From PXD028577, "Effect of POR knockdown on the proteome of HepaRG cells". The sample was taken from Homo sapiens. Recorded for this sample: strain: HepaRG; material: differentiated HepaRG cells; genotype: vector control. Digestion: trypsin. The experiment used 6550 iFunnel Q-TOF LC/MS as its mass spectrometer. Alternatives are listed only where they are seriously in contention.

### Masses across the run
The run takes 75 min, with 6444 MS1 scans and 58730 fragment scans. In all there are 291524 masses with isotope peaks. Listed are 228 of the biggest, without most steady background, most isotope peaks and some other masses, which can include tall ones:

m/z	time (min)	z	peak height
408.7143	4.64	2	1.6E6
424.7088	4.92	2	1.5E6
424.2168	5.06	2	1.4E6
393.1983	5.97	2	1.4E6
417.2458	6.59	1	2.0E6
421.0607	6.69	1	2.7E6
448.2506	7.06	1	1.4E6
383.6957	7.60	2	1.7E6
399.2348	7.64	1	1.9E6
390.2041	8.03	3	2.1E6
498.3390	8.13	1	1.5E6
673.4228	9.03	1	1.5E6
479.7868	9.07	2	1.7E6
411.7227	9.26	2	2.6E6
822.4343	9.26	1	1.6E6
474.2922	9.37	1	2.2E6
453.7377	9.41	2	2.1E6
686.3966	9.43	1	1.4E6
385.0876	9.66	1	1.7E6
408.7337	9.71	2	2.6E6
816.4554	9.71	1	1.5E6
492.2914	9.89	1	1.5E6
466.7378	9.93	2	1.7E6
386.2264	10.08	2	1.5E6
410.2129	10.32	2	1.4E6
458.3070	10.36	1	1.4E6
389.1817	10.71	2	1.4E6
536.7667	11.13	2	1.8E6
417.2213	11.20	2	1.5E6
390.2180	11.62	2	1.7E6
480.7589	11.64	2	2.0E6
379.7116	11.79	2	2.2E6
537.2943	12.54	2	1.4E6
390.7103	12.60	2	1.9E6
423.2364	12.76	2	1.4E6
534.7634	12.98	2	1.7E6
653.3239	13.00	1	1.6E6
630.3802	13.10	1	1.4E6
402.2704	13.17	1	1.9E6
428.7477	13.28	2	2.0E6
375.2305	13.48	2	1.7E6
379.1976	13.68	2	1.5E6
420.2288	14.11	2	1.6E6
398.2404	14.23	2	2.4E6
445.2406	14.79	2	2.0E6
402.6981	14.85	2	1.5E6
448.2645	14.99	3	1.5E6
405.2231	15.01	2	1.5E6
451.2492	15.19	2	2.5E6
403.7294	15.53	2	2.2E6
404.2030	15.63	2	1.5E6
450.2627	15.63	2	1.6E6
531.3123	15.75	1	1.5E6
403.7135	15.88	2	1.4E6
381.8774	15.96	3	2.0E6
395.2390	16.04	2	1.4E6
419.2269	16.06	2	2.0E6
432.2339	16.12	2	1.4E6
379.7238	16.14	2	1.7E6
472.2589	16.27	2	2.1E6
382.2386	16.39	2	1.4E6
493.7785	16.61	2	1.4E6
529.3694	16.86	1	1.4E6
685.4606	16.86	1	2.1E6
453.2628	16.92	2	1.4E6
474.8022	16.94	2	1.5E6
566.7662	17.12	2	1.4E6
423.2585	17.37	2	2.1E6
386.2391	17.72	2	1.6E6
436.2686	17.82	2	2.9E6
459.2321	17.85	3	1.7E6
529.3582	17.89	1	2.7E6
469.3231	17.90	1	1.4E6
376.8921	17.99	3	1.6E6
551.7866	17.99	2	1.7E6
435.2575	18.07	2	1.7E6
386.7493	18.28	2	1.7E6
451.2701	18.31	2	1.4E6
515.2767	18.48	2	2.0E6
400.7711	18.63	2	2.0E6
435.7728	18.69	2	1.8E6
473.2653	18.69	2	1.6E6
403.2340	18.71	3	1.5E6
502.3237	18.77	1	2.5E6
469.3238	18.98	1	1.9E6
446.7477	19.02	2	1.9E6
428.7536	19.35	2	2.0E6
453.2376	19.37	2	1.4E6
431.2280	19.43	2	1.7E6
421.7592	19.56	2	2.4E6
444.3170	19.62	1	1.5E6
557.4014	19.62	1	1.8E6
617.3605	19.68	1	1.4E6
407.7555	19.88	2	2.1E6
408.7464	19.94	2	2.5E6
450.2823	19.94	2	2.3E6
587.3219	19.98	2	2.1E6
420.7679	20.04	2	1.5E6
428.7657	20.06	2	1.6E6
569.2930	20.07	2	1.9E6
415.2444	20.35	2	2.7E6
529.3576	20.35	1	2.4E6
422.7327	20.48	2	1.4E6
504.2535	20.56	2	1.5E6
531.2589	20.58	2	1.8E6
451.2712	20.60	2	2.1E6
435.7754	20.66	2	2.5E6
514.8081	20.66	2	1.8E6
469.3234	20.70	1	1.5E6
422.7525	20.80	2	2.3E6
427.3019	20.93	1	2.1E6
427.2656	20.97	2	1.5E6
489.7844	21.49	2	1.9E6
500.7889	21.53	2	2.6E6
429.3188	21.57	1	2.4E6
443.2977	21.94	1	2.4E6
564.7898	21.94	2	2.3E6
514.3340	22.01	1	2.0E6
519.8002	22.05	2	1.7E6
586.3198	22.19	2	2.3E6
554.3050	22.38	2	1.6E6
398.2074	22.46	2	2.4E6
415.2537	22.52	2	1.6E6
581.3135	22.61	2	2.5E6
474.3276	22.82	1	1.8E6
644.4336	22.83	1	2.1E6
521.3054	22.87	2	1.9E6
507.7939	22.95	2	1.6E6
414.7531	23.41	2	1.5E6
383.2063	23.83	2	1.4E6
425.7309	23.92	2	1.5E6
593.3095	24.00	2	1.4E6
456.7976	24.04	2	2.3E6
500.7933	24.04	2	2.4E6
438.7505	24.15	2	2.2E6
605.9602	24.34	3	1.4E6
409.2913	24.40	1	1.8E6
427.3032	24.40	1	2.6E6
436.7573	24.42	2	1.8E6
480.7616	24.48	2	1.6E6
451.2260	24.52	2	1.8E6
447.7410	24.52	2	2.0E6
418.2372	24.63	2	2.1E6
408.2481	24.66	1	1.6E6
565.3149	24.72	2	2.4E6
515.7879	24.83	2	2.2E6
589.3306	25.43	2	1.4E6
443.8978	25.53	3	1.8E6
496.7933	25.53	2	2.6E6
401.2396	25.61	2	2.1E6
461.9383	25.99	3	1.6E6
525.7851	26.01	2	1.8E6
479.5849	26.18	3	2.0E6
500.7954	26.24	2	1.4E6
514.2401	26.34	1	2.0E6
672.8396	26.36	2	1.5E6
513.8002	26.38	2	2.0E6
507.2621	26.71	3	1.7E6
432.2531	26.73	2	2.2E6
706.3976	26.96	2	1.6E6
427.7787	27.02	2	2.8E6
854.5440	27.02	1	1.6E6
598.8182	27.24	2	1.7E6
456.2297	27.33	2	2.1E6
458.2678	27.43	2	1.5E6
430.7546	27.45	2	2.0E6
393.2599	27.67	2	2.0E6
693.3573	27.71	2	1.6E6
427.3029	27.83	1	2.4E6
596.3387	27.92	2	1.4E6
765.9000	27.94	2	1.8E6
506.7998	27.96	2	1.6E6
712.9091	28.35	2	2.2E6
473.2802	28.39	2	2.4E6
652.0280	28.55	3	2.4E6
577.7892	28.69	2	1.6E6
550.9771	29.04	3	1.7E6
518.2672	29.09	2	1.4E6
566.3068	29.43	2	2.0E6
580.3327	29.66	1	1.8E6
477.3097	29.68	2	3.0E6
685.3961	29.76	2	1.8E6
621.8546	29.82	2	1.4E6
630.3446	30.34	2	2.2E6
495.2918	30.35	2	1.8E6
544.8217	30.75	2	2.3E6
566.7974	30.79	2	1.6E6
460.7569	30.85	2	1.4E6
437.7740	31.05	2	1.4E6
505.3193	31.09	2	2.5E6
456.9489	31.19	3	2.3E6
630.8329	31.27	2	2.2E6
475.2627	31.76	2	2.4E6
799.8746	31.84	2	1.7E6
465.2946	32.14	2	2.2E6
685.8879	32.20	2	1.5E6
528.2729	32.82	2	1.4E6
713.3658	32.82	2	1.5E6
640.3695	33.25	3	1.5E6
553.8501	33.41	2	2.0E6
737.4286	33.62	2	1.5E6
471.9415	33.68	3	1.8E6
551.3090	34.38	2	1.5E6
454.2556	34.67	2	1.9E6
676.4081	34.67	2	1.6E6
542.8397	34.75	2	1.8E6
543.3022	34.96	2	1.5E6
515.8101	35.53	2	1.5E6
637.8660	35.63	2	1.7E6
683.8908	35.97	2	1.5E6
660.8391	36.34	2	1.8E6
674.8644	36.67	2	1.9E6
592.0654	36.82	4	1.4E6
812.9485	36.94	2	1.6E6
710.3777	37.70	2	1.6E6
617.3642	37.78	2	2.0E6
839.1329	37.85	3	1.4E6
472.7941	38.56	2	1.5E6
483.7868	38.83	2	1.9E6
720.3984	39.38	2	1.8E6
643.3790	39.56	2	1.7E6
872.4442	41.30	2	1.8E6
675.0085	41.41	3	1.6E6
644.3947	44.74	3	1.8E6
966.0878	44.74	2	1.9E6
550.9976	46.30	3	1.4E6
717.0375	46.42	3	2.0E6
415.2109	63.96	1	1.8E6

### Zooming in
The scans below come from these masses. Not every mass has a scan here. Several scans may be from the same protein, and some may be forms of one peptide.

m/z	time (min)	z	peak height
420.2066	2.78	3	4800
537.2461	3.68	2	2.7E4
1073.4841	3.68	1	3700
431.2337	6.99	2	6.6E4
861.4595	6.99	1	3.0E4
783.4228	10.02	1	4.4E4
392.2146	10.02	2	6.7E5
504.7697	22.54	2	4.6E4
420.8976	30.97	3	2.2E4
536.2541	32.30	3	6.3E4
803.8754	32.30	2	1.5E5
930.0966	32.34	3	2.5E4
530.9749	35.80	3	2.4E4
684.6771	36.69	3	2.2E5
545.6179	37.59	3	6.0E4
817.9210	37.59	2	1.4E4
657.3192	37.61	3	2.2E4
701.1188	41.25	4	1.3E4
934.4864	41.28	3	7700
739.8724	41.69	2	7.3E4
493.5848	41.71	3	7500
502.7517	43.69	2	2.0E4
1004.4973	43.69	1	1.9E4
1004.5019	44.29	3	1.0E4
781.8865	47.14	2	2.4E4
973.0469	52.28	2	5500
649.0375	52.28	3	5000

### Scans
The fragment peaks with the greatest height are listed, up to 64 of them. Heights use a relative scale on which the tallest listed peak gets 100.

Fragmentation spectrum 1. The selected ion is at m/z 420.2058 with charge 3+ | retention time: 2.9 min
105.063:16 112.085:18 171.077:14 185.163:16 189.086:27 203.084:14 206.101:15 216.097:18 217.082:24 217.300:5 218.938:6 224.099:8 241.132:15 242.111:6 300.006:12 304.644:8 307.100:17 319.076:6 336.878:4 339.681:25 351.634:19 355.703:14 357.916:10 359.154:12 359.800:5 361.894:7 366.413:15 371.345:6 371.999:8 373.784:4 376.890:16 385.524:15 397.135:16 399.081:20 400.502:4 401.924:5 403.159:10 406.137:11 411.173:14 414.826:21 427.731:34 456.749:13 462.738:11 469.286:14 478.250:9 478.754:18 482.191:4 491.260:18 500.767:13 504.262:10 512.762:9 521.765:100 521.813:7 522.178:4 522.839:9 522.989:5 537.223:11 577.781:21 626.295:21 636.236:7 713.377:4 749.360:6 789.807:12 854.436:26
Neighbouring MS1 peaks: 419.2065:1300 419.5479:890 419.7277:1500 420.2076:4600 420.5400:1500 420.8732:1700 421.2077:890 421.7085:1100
Interpretation: unknown

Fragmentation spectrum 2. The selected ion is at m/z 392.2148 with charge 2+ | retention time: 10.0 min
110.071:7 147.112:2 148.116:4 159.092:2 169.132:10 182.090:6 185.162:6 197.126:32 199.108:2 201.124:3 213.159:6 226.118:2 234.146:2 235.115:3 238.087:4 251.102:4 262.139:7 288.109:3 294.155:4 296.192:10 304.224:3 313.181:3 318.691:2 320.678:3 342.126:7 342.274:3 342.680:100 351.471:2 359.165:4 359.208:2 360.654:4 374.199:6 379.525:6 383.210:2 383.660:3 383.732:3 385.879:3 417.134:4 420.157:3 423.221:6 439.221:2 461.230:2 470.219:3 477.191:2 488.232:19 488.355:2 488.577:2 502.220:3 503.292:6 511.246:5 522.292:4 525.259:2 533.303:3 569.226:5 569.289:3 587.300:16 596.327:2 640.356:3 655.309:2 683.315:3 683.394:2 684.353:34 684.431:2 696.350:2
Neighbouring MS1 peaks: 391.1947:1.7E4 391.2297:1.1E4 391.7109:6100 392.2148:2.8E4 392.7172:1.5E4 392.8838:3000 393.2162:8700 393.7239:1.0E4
Interpretation: VPVPEDK
Confidence: 99%
Close rivals: none found
Peaks accounted for: 147.112 is y1, 262.139 is y2, 488.232 is y4, 587.300 is y5, 294.155 is y5 2+, 684.353 is y6, 342.680 is y6 2+, 197.126 is b2, 296.192 is b3, 522.292 is b5, 470.219 is y4-H2O, 569.289 is y5-H2O, 169.132 is a2, 383.210 is parent-H2O 2+, 342.126 is int(PED), 423.221 is int(PVPE)

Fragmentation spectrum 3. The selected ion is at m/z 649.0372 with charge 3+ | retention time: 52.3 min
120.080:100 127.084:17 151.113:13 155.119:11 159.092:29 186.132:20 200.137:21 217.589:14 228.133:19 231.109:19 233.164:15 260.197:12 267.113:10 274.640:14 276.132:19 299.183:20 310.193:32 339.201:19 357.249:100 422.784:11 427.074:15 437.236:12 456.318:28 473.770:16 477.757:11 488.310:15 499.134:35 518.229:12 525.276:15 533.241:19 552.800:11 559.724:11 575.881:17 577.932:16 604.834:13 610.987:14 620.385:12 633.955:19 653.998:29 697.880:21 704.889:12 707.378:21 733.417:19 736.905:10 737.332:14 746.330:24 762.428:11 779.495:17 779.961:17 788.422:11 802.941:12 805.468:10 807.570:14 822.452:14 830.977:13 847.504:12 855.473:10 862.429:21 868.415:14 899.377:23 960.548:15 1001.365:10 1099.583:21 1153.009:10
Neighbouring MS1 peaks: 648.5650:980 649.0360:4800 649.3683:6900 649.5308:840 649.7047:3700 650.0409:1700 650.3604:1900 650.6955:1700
Interpretation: VWTPLQFININYVPLK
Confidence: 99%
Close rivals: none found
Peaks accounted for: 260.197 is y2, 357.249 is y3, 456.318 is y4, 310.193 is y5 2+, 733.417 is y6, 960.548 is y8, 779.961 is y13 2+, 1099.583 is b9, 707.378 is b6-H2O, 339.201 is int(PLQ), 120.080 is imm F, 159.092 is imm W

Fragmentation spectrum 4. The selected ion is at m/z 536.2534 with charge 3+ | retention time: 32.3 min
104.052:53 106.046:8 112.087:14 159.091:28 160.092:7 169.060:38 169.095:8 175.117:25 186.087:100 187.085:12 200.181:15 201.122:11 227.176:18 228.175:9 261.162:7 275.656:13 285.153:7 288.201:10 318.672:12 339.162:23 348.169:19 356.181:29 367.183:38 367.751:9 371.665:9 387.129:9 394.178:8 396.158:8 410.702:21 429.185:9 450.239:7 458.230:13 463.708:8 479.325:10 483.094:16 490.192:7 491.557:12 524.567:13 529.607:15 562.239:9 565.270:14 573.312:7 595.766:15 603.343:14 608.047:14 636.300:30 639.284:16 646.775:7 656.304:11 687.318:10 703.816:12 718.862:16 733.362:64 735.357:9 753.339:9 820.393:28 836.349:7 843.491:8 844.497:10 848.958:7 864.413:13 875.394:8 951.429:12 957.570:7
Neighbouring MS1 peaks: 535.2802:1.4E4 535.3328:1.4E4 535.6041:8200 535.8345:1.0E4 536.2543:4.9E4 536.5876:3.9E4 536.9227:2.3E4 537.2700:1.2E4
Interpretation: GQLGNWMSPADFQR
Confidence: 99%
Close rivals: none found
Peaks accounted for: 175.117 is y1, 450.239 is y3, 565.270 is y4, 636.300 is y5, 733.362 is y6, 367.183 is y6 2+, 820.393 is y7, 410.702 is y7 2+, 951.429 is y8, 186.087 is b2, 656.304 is b6, 169.060 is b2-NH3, 339.162 is b4-NH3, 639.284 is b6-NH3, 169.095 is int(PA), 285.153 is int(LGN), 104.052 is imm M, 112.087 is imm R-NH3, 159.091 is imm W

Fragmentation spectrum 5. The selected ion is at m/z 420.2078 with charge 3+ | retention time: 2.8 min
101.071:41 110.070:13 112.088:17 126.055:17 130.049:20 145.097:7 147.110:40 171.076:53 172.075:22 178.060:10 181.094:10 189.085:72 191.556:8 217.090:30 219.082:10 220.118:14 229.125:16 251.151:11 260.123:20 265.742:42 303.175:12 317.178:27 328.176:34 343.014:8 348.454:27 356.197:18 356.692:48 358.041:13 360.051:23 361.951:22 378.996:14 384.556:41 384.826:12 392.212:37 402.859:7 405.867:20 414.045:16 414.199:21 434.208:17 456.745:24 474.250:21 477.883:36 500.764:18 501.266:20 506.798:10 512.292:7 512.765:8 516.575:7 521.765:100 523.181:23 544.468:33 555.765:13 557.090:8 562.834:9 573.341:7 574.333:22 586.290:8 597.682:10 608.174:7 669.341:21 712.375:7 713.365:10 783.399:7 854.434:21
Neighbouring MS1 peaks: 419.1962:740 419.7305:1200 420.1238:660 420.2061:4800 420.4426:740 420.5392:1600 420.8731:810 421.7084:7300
Interpretation: SESTAAAEHKGK(carb)
Confidence: 75%
Close rivals: SESTAAAEHK(carb)GK [15%]
Too few site-determining ions to place the modification firmly.
Peaks accounted for (top candidate): 512.292 is y4, 712.375 is y6, 356.692 is y6 2+, 783.399 is y7, 392.212 is y7 2+, 854.434 is y8, 521.765 is y10 2+, 586.290 is y11 2+, 512.765 is y10-H2O 2+, 189.085 is a2, 414.199 is parent-H2O 3+, 260.123 is int(STA), 110.070 is imm H

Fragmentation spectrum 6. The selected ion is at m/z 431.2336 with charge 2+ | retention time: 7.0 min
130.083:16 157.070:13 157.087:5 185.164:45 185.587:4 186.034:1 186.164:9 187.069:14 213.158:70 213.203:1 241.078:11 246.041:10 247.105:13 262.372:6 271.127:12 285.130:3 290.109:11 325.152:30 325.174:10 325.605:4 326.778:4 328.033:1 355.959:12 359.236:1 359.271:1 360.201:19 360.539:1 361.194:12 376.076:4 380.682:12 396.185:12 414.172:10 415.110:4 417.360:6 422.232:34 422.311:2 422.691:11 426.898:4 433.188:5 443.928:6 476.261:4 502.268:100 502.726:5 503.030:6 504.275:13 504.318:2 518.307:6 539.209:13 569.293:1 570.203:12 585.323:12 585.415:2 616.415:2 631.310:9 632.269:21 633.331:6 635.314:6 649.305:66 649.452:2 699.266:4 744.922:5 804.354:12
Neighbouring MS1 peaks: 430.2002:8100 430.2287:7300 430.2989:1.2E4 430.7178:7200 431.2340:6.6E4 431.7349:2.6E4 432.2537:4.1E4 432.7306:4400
Interpretation: LVM(ox)AAANR
Confidence: 90%
Close rivals: none found
Peaks accounted for: 649.305 is y6, 325.152 is y6 2+, 213.158 is b2, 502.268 is b5, 185.164 is a2, 422.232 is parent-H2O 2+

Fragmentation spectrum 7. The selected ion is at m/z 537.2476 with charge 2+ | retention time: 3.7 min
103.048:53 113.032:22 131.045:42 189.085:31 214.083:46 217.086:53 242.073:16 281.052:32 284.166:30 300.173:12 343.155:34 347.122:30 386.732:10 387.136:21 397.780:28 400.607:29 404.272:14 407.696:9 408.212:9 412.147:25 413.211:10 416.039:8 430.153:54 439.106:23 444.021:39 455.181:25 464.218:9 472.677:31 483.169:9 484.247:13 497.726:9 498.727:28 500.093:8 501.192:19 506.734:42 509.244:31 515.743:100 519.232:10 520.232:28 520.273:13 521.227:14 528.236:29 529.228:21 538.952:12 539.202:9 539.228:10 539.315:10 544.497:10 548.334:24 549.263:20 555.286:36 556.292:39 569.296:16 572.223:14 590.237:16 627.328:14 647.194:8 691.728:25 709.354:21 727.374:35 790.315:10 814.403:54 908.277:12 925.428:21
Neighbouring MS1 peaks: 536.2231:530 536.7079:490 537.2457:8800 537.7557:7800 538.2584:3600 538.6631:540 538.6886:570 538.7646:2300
Interpretation: (carb)-SESTAAAEHK
Confidence: 90%
Close rivals: none found
Peaks accounted for: 284.166 is y2, 413.211 is y3, 484.247 is y4, 555.286 is y5, 727.374 is y7, 814.403 is y8, 131.045 is b1, 347.122 is b3, 590.237 is b6, 790.315 is b8, 709.354 is y7-H2O, 925.428 is y9-H2O, 242.073 is b2-H2O, 430.153 is b4-H2O, 501.192 is b5-H2O, 572.223 is b6-H2O, 455.181 is b9-H2O 2+, 103.048 is a1, 528.236 is parent-H2O 2+

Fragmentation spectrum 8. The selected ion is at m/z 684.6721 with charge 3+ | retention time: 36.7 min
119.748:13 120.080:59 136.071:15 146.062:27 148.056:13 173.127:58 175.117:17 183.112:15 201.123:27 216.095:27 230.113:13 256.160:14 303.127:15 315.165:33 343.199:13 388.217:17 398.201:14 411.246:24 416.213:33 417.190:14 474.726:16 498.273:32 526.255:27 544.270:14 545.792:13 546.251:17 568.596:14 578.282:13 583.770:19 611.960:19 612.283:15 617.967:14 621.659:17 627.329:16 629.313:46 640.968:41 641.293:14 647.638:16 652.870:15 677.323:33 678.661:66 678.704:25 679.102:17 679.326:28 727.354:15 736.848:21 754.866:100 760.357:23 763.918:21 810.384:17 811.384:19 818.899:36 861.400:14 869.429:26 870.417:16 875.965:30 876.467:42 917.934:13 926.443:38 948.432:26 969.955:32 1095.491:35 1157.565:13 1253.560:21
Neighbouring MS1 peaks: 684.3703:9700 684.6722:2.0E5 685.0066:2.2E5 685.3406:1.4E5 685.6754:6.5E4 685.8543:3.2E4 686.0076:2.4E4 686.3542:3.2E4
Interpretation: LSNTQGVVSAFSTMMSVHR
Confidence: 99%
Close rivals: none found
Peaks accounted for: 175.117 is y1, 411.246 is y3, 498.273 is y4, 629.313 is y5, 760.357 is y6, 861.400 is y7, 948.432 is y8, 474.726 is y8 2+, 1095.491 is y9, 583.770 is y10 2+, 1253.560 is y11, 754.866 is y14 2+, 818.899 is y15 2+, 869.429 is y16 2+, 926.443 is y17 2+, 617.967 is y17 3+, 969.955 is y18 2+, 201.123 is b2, 315.165 is b3, 416.213 is b4, 544.270 is b5, 612.283 is y5-NH3, 810.384 is y15-NH3 2+, 917.934 is y17-NH3 2+, 183.112 is b2-H2O, 398.201 is b4-H2O, 526.255 is b5-H2O, 173.127 is a2, 388.217 is a4, 678.661 is parent-H2O 3+, 216.095 is int(NT), 230.113 is int(TQ), 303.127 is int(SNT), 343.199 is int(GVVS), 120.080 is imm F

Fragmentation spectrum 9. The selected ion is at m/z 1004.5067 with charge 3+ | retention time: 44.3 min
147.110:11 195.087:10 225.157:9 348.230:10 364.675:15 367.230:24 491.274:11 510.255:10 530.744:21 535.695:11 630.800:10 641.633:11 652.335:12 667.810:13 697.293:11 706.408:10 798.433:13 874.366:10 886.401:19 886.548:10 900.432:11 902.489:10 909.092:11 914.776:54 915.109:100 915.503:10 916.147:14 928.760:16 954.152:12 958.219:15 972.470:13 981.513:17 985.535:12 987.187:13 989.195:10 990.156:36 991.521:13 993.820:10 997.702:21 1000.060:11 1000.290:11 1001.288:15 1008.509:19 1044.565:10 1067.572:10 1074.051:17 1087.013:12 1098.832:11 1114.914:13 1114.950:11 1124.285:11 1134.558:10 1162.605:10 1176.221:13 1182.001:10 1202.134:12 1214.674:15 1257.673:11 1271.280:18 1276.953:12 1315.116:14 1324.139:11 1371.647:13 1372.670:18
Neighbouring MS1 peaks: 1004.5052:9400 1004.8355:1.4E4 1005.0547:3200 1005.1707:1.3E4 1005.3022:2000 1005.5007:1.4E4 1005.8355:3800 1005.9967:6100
Interpretation: no peptide assigned

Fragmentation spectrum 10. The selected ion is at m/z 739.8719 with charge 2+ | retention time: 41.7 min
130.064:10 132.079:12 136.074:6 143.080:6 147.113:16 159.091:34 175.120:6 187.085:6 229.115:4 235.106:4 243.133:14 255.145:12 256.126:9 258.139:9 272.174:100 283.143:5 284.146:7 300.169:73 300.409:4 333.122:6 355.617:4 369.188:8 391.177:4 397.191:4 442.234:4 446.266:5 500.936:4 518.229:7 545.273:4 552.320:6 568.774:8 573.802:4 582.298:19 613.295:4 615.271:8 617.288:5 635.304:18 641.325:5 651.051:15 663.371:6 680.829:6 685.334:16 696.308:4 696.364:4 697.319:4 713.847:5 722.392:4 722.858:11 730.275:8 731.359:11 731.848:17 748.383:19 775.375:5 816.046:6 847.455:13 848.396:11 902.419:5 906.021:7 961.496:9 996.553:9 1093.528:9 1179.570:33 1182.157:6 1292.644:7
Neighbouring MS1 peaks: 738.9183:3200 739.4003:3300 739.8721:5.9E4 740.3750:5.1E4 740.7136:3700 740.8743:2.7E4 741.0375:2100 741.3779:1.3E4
Interpretation: WLSMNVLMLDEK
Confidence: 99%
Close rivals: none found
Peaks accounted for: 147.113 is y1, 391.177 is y3, 635.304 is y5, 748.383 is y6, 847.455 is y7, 961.496 is y8, 1179.570 is y10, 1292.644 is y11, 300.169 is b2, 731.359 is b6, 258.139 is y2-H2O, 617.288 is y5-H2O, 369.188 is b3-H2O, 272.174 is a2, 229.115 is int(LD), 333.122 is int(SMN), 159.091 is imm W

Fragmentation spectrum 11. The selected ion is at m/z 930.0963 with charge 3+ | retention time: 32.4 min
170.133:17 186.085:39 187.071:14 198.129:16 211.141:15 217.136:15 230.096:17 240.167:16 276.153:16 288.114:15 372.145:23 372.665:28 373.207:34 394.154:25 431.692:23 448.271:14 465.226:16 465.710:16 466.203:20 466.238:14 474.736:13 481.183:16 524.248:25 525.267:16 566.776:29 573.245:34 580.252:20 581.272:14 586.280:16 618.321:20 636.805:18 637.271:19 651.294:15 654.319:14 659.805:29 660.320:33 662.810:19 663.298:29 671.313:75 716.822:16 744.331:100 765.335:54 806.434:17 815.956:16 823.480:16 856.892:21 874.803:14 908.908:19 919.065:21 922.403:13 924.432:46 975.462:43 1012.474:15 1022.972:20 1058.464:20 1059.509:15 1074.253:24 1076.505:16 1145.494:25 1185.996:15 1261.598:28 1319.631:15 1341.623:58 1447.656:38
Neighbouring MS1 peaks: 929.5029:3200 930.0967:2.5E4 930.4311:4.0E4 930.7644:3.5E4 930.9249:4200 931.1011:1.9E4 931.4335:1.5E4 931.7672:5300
Interpretation: C(pyrocam)LHSVGQPLTGQGEPVSQWPC(cam)NPEK
Confidence: 70%
Close rivals: anything else [30%]
Peaks accounted for: 276.153 is y2, 373.207 is y3, 744.331 is y6, 372.665 is y6 2+, 465.710 is y7 2+, 1058.464 is y8, 1145.494 is y9, 573.245 is y9 2+, 1341.623 is y11, 671.313 is y11 2+, 856.892 is y15 2+, 1012.474 is y18 2+, 394.154 is b3, 481.183 is b4, 580.252 is b5, 637.271 is b6, 765.335 is b7, 431.692 is b8 2+, 975.462 is b9, 1076.505 is b10, 1261.598 is b12, 659.805 is b13 2+, 1447.656 is b14, 1022.972 is b19 2+, 662.810 is y11-NH3 2+, 1059.509 is b10-NH3, 651.294 is b13-NH3 2+, 924.432 is parent-NH3 3+, 186.085 is int(GQ), 187.071 is int(GE), 211.141 is int(PL)

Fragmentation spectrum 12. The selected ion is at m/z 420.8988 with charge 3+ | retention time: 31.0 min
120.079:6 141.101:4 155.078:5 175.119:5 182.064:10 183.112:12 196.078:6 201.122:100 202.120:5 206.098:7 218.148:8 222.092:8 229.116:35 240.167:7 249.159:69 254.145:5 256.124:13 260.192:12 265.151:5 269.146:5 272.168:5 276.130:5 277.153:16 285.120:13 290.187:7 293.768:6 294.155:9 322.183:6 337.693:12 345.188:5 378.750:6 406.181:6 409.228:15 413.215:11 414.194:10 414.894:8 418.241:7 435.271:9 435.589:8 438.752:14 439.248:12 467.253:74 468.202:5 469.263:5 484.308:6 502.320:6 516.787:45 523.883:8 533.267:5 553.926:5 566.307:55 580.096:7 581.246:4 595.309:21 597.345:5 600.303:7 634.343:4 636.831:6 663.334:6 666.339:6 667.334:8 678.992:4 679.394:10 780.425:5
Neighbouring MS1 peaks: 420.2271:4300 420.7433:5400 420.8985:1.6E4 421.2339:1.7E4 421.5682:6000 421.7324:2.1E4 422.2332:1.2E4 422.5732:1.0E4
Interpretation: DLVGPLAWHPR
Confidence: 99%
Close rivals: none found
Peaks accounted for: 175.119 is y1, 272.168 is y2, 409.228 is y3, 595.309 is y4, 666.339 is y5, 438.752 is y7 2+, 467.253 is y8 2+, 516.787 is y9 2+, 229.116 is b2, 201.122 is a2, 414.894 is parent-H2O 3+

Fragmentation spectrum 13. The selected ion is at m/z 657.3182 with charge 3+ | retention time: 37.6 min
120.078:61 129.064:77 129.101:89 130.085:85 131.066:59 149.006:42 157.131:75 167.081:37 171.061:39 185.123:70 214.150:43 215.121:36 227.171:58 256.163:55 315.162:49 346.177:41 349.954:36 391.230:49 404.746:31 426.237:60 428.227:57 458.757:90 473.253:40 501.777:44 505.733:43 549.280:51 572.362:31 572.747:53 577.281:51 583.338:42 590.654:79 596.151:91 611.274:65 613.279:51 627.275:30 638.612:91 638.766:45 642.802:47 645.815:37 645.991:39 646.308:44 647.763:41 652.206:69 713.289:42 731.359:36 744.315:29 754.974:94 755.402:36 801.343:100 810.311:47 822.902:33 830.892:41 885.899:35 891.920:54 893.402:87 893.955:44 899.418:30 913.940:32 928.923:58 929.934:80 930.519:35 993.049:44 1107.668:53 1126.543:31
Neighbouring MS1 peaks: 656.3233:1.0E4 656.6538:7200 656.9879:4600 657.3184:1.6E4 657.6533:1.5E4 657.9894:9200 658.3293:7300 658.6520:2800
Interpretation: LAALPENPPAIDWAYYK plus a potassium ion in place of a proton (+37.956 Da), site not determined
Confidence: 40%
Close rivals: anything else [60%]
Peaks accounted for: 1126.543 is y9, 801.343 is y13 2+, 893.402 is y15 2+, 928.923 is y16 2+, 185.123 is b2, 256.163 is b3, 129.101 is y1-H2O, 130.085 is y1-NH3, 744.315 is y12-NH3 2+, 157.131 is a2

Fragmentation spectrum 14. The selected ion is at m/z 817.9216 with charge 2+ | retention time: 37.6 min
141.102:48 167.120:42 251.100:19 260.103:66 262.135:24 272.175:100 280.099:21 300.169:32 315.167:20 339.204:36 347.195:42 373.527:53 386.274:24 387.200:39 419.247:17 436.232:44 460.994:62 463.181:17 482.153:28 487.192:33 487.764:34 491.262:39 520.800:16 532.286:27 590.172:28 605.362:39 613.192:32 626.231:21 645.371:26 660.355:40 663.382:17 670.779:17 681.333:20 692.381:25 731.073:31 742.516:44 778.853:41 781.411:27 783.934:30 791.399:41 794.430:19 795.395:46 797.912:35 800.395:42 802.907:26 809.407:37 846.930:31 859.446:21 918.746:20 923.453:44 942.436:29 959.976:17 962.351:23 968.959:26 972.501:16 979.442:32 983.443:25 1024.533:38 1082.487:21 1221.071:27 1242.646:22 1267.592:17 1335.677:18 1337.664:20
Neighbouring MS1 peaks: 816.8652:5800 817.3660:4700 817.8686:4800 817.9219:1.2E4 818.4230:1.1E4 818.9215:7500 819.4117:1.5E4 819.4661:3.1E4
Against scan 10, the neutral mass is about 156.10 Da heavier. Recurring here: scan 10's b2. Shifted by that mass: that scan's y5 to 791.399 (y6 here), y10 to 1335.677 (y11 here).
Interpretation: WLSMNVLMLDEKR
Confidence: 90%
Close rivals: none found
Peaks accounted for: 660.355 is y5, 791.399 is y6, 1335.677 is y11, 300.169 is b2, 387.200 is b3, 272.175 is a2, 809.407 is parent-NH3 2+

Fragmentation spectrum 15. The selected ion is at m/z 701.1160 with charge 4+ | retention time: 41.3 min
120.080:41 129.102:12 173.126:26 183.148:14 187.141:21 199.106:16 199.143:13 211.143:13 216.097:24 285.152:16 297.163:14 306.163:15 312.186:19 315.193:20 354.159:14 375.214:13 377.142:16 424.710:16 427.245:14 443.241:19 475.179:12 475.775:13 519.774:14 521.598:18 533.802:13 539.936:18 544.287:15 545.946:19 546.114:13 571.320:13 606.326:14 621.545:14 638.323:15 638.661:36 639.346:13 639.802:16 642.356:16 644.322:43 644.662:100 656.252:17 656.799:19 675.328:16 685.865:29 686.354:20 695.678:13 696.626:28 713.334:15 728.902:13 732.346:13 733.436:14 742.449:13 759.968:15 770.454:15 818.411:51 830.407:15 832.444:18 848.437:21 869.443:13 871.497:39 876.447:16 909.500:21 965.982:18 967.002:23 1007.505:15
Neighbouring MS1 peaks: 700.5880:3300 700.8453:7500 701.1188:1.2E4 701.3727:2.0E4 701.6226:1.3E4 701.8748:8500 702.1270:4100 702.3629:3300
Interpretation: KAGWTIITPPTPIIPDDHPLWMSSK
Confidence: 90%
Close rivals: none found
Peaks accounted for: 848.437 is y7, 656.799 is y11 2+, 713.334 is y12 2+, 818.411 is y14 2+, 545.946 is y14 3+, 965.982 is y17 2+, 644.322 is y17 3+, 443.241 is b4, 544.287 is b5, 770.454 is b7, 871.497 is b8, 129.102 is y1-H2O, 830.407 is y7-H2O, 1007.505 is y18-H2O 2+, 120.080 is b3-H2O 2+, 427.245 is b8-H2O 2+, 475.775 is b9-H2O 2+, 696.626 is parent-H2O 4+

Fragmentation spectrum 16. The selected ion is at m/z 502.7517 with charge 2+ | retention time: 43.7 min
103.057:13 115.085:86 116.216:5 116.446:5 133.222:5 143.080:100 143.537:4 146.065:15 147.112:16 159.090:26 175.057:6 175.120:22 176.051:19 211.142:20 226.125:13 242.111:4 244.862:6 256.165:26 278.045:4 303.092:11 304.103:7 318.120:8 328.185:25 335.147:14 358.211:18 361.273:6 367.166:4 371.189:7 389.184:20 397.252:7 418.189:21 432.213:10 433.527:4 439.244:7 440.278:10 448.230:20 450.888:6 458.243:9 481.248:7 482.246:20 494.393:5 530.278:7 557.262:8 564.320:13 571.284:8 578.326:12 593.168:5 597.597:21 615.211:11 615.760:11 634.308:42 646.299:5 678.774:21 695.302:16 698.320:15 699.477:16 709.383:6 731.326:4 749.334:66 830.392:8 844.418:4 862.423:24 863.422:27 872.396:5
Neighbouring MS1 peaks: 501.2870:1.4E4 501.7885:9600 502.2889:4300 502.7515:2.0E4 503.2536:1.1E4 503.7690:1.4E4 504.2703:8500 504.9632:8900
Interpretation: (carb)-VLDWIC(cam)R
Confidence: 85%
Close rivals: anything else [15%]
Peaks accounted for: 175.120 is y1, 335.147 is y2, 448.230 is y3, 634.308 is y4, 749.334 is y5, 862.423 is y6, 143.080 is b1, 256.165 is b2, 371.189 is b3, 557.262 is b4, 830.392 is b6, 318.120 is y2-NH3, 731.326 is y5-H2O, 844.418 is y6-H2O, 115.085 is a1, 159.090 is imm W, 863.422 is y6 iso1

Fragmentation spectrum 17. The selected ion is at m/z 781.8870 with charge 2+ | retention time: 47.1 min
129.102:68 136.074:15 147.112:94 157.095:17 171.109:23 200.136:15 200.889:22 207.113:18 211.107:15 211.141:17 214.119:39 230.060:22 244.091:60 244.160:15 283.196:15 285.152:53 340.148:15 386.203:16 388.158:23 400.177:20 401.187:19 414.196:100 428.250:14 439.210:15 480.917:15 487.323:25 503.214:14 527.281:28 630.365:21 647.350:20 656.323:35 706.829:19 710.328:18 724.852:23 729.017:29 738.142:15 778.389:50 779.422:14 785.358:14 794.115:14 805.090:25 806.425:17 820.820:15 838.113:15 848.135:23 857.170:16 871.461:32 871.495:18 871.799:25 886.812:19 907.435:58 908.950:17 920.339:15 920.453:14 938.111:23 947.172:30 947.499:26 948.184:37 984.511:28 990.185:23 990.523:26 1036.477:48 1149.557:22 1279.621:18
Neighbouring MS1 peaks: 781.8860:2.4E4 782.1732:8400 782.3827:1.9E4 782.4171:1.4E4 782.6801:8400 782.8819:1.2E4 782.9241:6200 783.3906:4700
Interpretation: (carb)-AVAEIEEMC(cam)NILK
Confidence: 90%
Close rivals: none found
Peaks accounted for: 147.112 is y1, 487.323 is y4, 647.350 is y5, 778.389 is y6, 907.435 is y7, 1036.477 is y8, 1149.557 is y9, 724.852 is y12 2+, 214.119 is b2, 285.152 is b3, 414.196 is b4, 527.281 is b5, 656.323 is b6, 785.358 is b7, 129.102 is y1-H2O, 386.203 is a4, 503.214 is int(IEEM)

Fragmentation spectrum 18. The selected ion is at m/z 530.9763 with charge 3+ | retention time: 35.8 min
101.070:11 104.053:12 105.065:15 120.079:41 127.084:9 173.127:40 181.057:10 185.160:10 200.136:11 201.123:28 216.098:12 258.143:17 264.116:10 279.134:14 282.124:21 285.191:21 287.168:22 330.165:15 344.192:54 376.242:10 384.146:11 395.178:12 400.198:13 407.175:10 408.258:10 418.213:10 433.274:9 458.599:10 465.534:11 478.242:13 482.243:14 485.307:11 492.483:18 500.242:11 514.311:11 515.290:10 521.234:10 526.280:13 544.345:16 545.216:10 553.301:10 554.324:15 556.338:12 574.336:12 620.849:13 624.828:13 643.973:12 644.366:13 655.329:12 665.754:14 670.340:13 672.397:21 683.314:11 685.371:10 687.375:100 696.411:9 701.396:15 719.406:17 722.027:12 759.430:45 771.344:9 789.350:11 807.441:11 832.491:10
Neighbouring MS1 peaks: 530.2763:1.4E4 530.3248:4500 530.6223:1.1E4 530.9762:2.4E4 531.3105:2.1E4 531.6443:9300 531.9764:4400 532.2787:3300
Interpretation: TVLK(carb)SFLSQGQVLK
Confidence: 35%
Close rivals: anything else [65%]
Peaks accounted for: 544.345 is y5, 672.397 is y6, 759.430 is y7, 201.123 is b2, 485.307 is b4, 719.406 is b6, 832.491 is b7, 554.324 is b5-H2O, 701.396 is b6-H2O, 515.290 is b9-H2O 2+, 173.127 is a2, 101.070 is imm Q, 120.079 is imm F

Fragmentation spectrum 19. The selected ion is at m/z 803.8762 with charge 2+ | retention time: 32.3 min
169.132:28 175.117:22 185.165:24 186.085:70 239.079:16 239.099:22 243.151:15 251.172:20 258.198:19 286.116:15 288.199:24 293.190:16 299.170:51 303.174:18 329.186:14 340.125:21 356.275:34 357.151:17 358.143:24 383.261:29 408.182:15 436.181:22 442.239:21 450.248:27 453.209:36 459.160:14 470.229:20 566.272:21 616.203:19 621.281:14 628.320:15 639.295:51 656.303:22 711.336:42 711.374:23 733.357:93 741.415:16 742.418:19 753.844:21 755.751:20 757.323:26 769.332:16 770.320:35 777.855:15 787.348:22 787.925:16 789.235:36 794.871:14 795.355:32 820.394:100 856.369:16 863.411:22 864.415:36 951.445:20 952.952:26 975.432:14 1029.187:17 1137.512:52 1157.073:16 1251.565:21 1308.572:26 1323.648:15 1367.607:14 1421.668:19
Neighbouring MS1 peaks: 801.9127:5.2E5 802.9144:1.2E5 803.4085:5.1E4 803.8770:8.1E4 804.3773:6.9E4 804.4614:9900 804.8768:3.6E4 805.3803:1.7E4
Same neutral mass as scan 4, at another charge and at about the same time. Recurring here: scan 4's b2, b6, y1, y3, y6, y7 and y8.
Interpretation: GQLGNWMSPADFQR
Confidence: 99%
Close rivals: none found
Peaks accounted for: 175.117 is y1, 303.174 is y2, 450.248 is y3, 733.357 is y6, 820.394 is y7, 951.445 is y8, 1137.512 is y9, 1251.565 is y10, 1308.572 is y11, 1421.668 is y12, 711.336 is y12 2+, 186.085 is b2, 299.170 is b3, 470.229 is b5, 656.303 is b6, 787.348 is b7, 453.209 is b5-NH3, 639.295 is b6-NH3, 769.332 is b7-H2O, 770.320 is b7-NH3, 856.369 is b8-H2O, 442.239 is a5, 628.320 is a6, 794.871 is parent-H2O 2+, 795.355 is parent-NH3 2+

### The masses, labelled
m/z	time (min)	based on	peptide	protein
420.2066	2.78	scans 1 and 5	SESTAAAEHKGK(carb) (site uncertain)	PCK2
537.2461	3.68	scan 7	(carb)-SESTAAAEHK	PCK2
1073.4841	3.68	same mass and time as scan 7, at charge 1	(carb)-SESTAAAEHK	PCK2
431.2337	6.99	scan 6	LVM(ox)AAANR	HADHB
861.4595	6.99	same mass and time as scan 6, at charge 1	LVM(ox)AAANR	HADHB
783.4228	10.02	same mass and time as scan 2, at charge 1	VPVPEDK	ATP5PD
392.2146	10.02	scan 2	VPVPEDK	ATP5PD
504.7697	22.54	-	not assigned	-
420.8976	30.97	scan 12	DLVGPLAWHPR	SIRT3
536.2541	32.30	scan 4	GQLGNWMSPADFQR	PCK2
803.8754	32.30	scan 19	GQLGNWMSPADFQR	PCK2
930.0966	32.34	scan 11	C(pyrocam)LHSVGQPLTGQGEPVSQWPC(cam)NPEK (uncertain)	PCK2, if the peptide is right
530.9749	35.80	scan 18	TVLK(carb)SFLSQGQVLK (only a guess)	ATP5PO, if the peptide is right
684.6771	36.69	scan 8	LSNTQGVVSAFSTMMSVHR	ATP5PO
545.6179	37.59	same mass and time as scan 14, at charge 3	WLSMNVLMLDEKR	GATM
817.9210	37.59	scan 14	WLSMNVLMLDEKR	GATM
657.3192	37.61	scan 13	LAALPENPPAIDWAYYK plus a potassium ion in place of a proton (+37.956 Da), site not determined (only a guess)	ATP5PD, if the peptide is right
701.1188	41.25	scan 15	KAGWTIITPPTPIIPDDHPLWMSSK	GATM
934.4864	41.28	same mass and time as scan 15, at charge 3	KAGWTIITPPTPIIPDDHPLWMSSK	GATM
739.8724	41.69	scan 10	WLSMNVLMLDEK	GATM
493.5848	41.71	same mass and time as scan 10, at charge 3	WLSMNVLMLDEK	GATM
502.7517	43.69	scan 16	(carb)-VLDWIC(cam)R	PCK2
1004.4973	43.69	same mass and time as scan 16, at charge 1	(carb)-VLDWIC(cam)R	PCK2
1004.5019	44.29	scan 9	not assigned	-
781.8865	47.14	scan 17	(carb)-AVAEIEEMC(cam)NILK	GATM
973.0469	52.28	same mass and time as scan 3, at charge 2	VWTPLQFININYVPLK	PXMP2
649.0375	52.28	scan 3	VWTPLQFININYVPLK	PXMP2

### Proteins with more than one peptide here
- Scans 4, 5, 7, 16 and 19: 4 peptides of Phosphoenolpyruvate carboxykinase [GTP], mitochondrial (PCK2, Q16822). These scans cover residues 129-142, 480-491 and 554-560 of its 640 residues. Scan 11 may belong here too.
- Scans 10, 14, 15 and 17: 4 peptides of Glycine amidinotransferase, mitochondrial (GATM, P50440). These scans cover residues 123-135 and 332-369 of its 423 residues.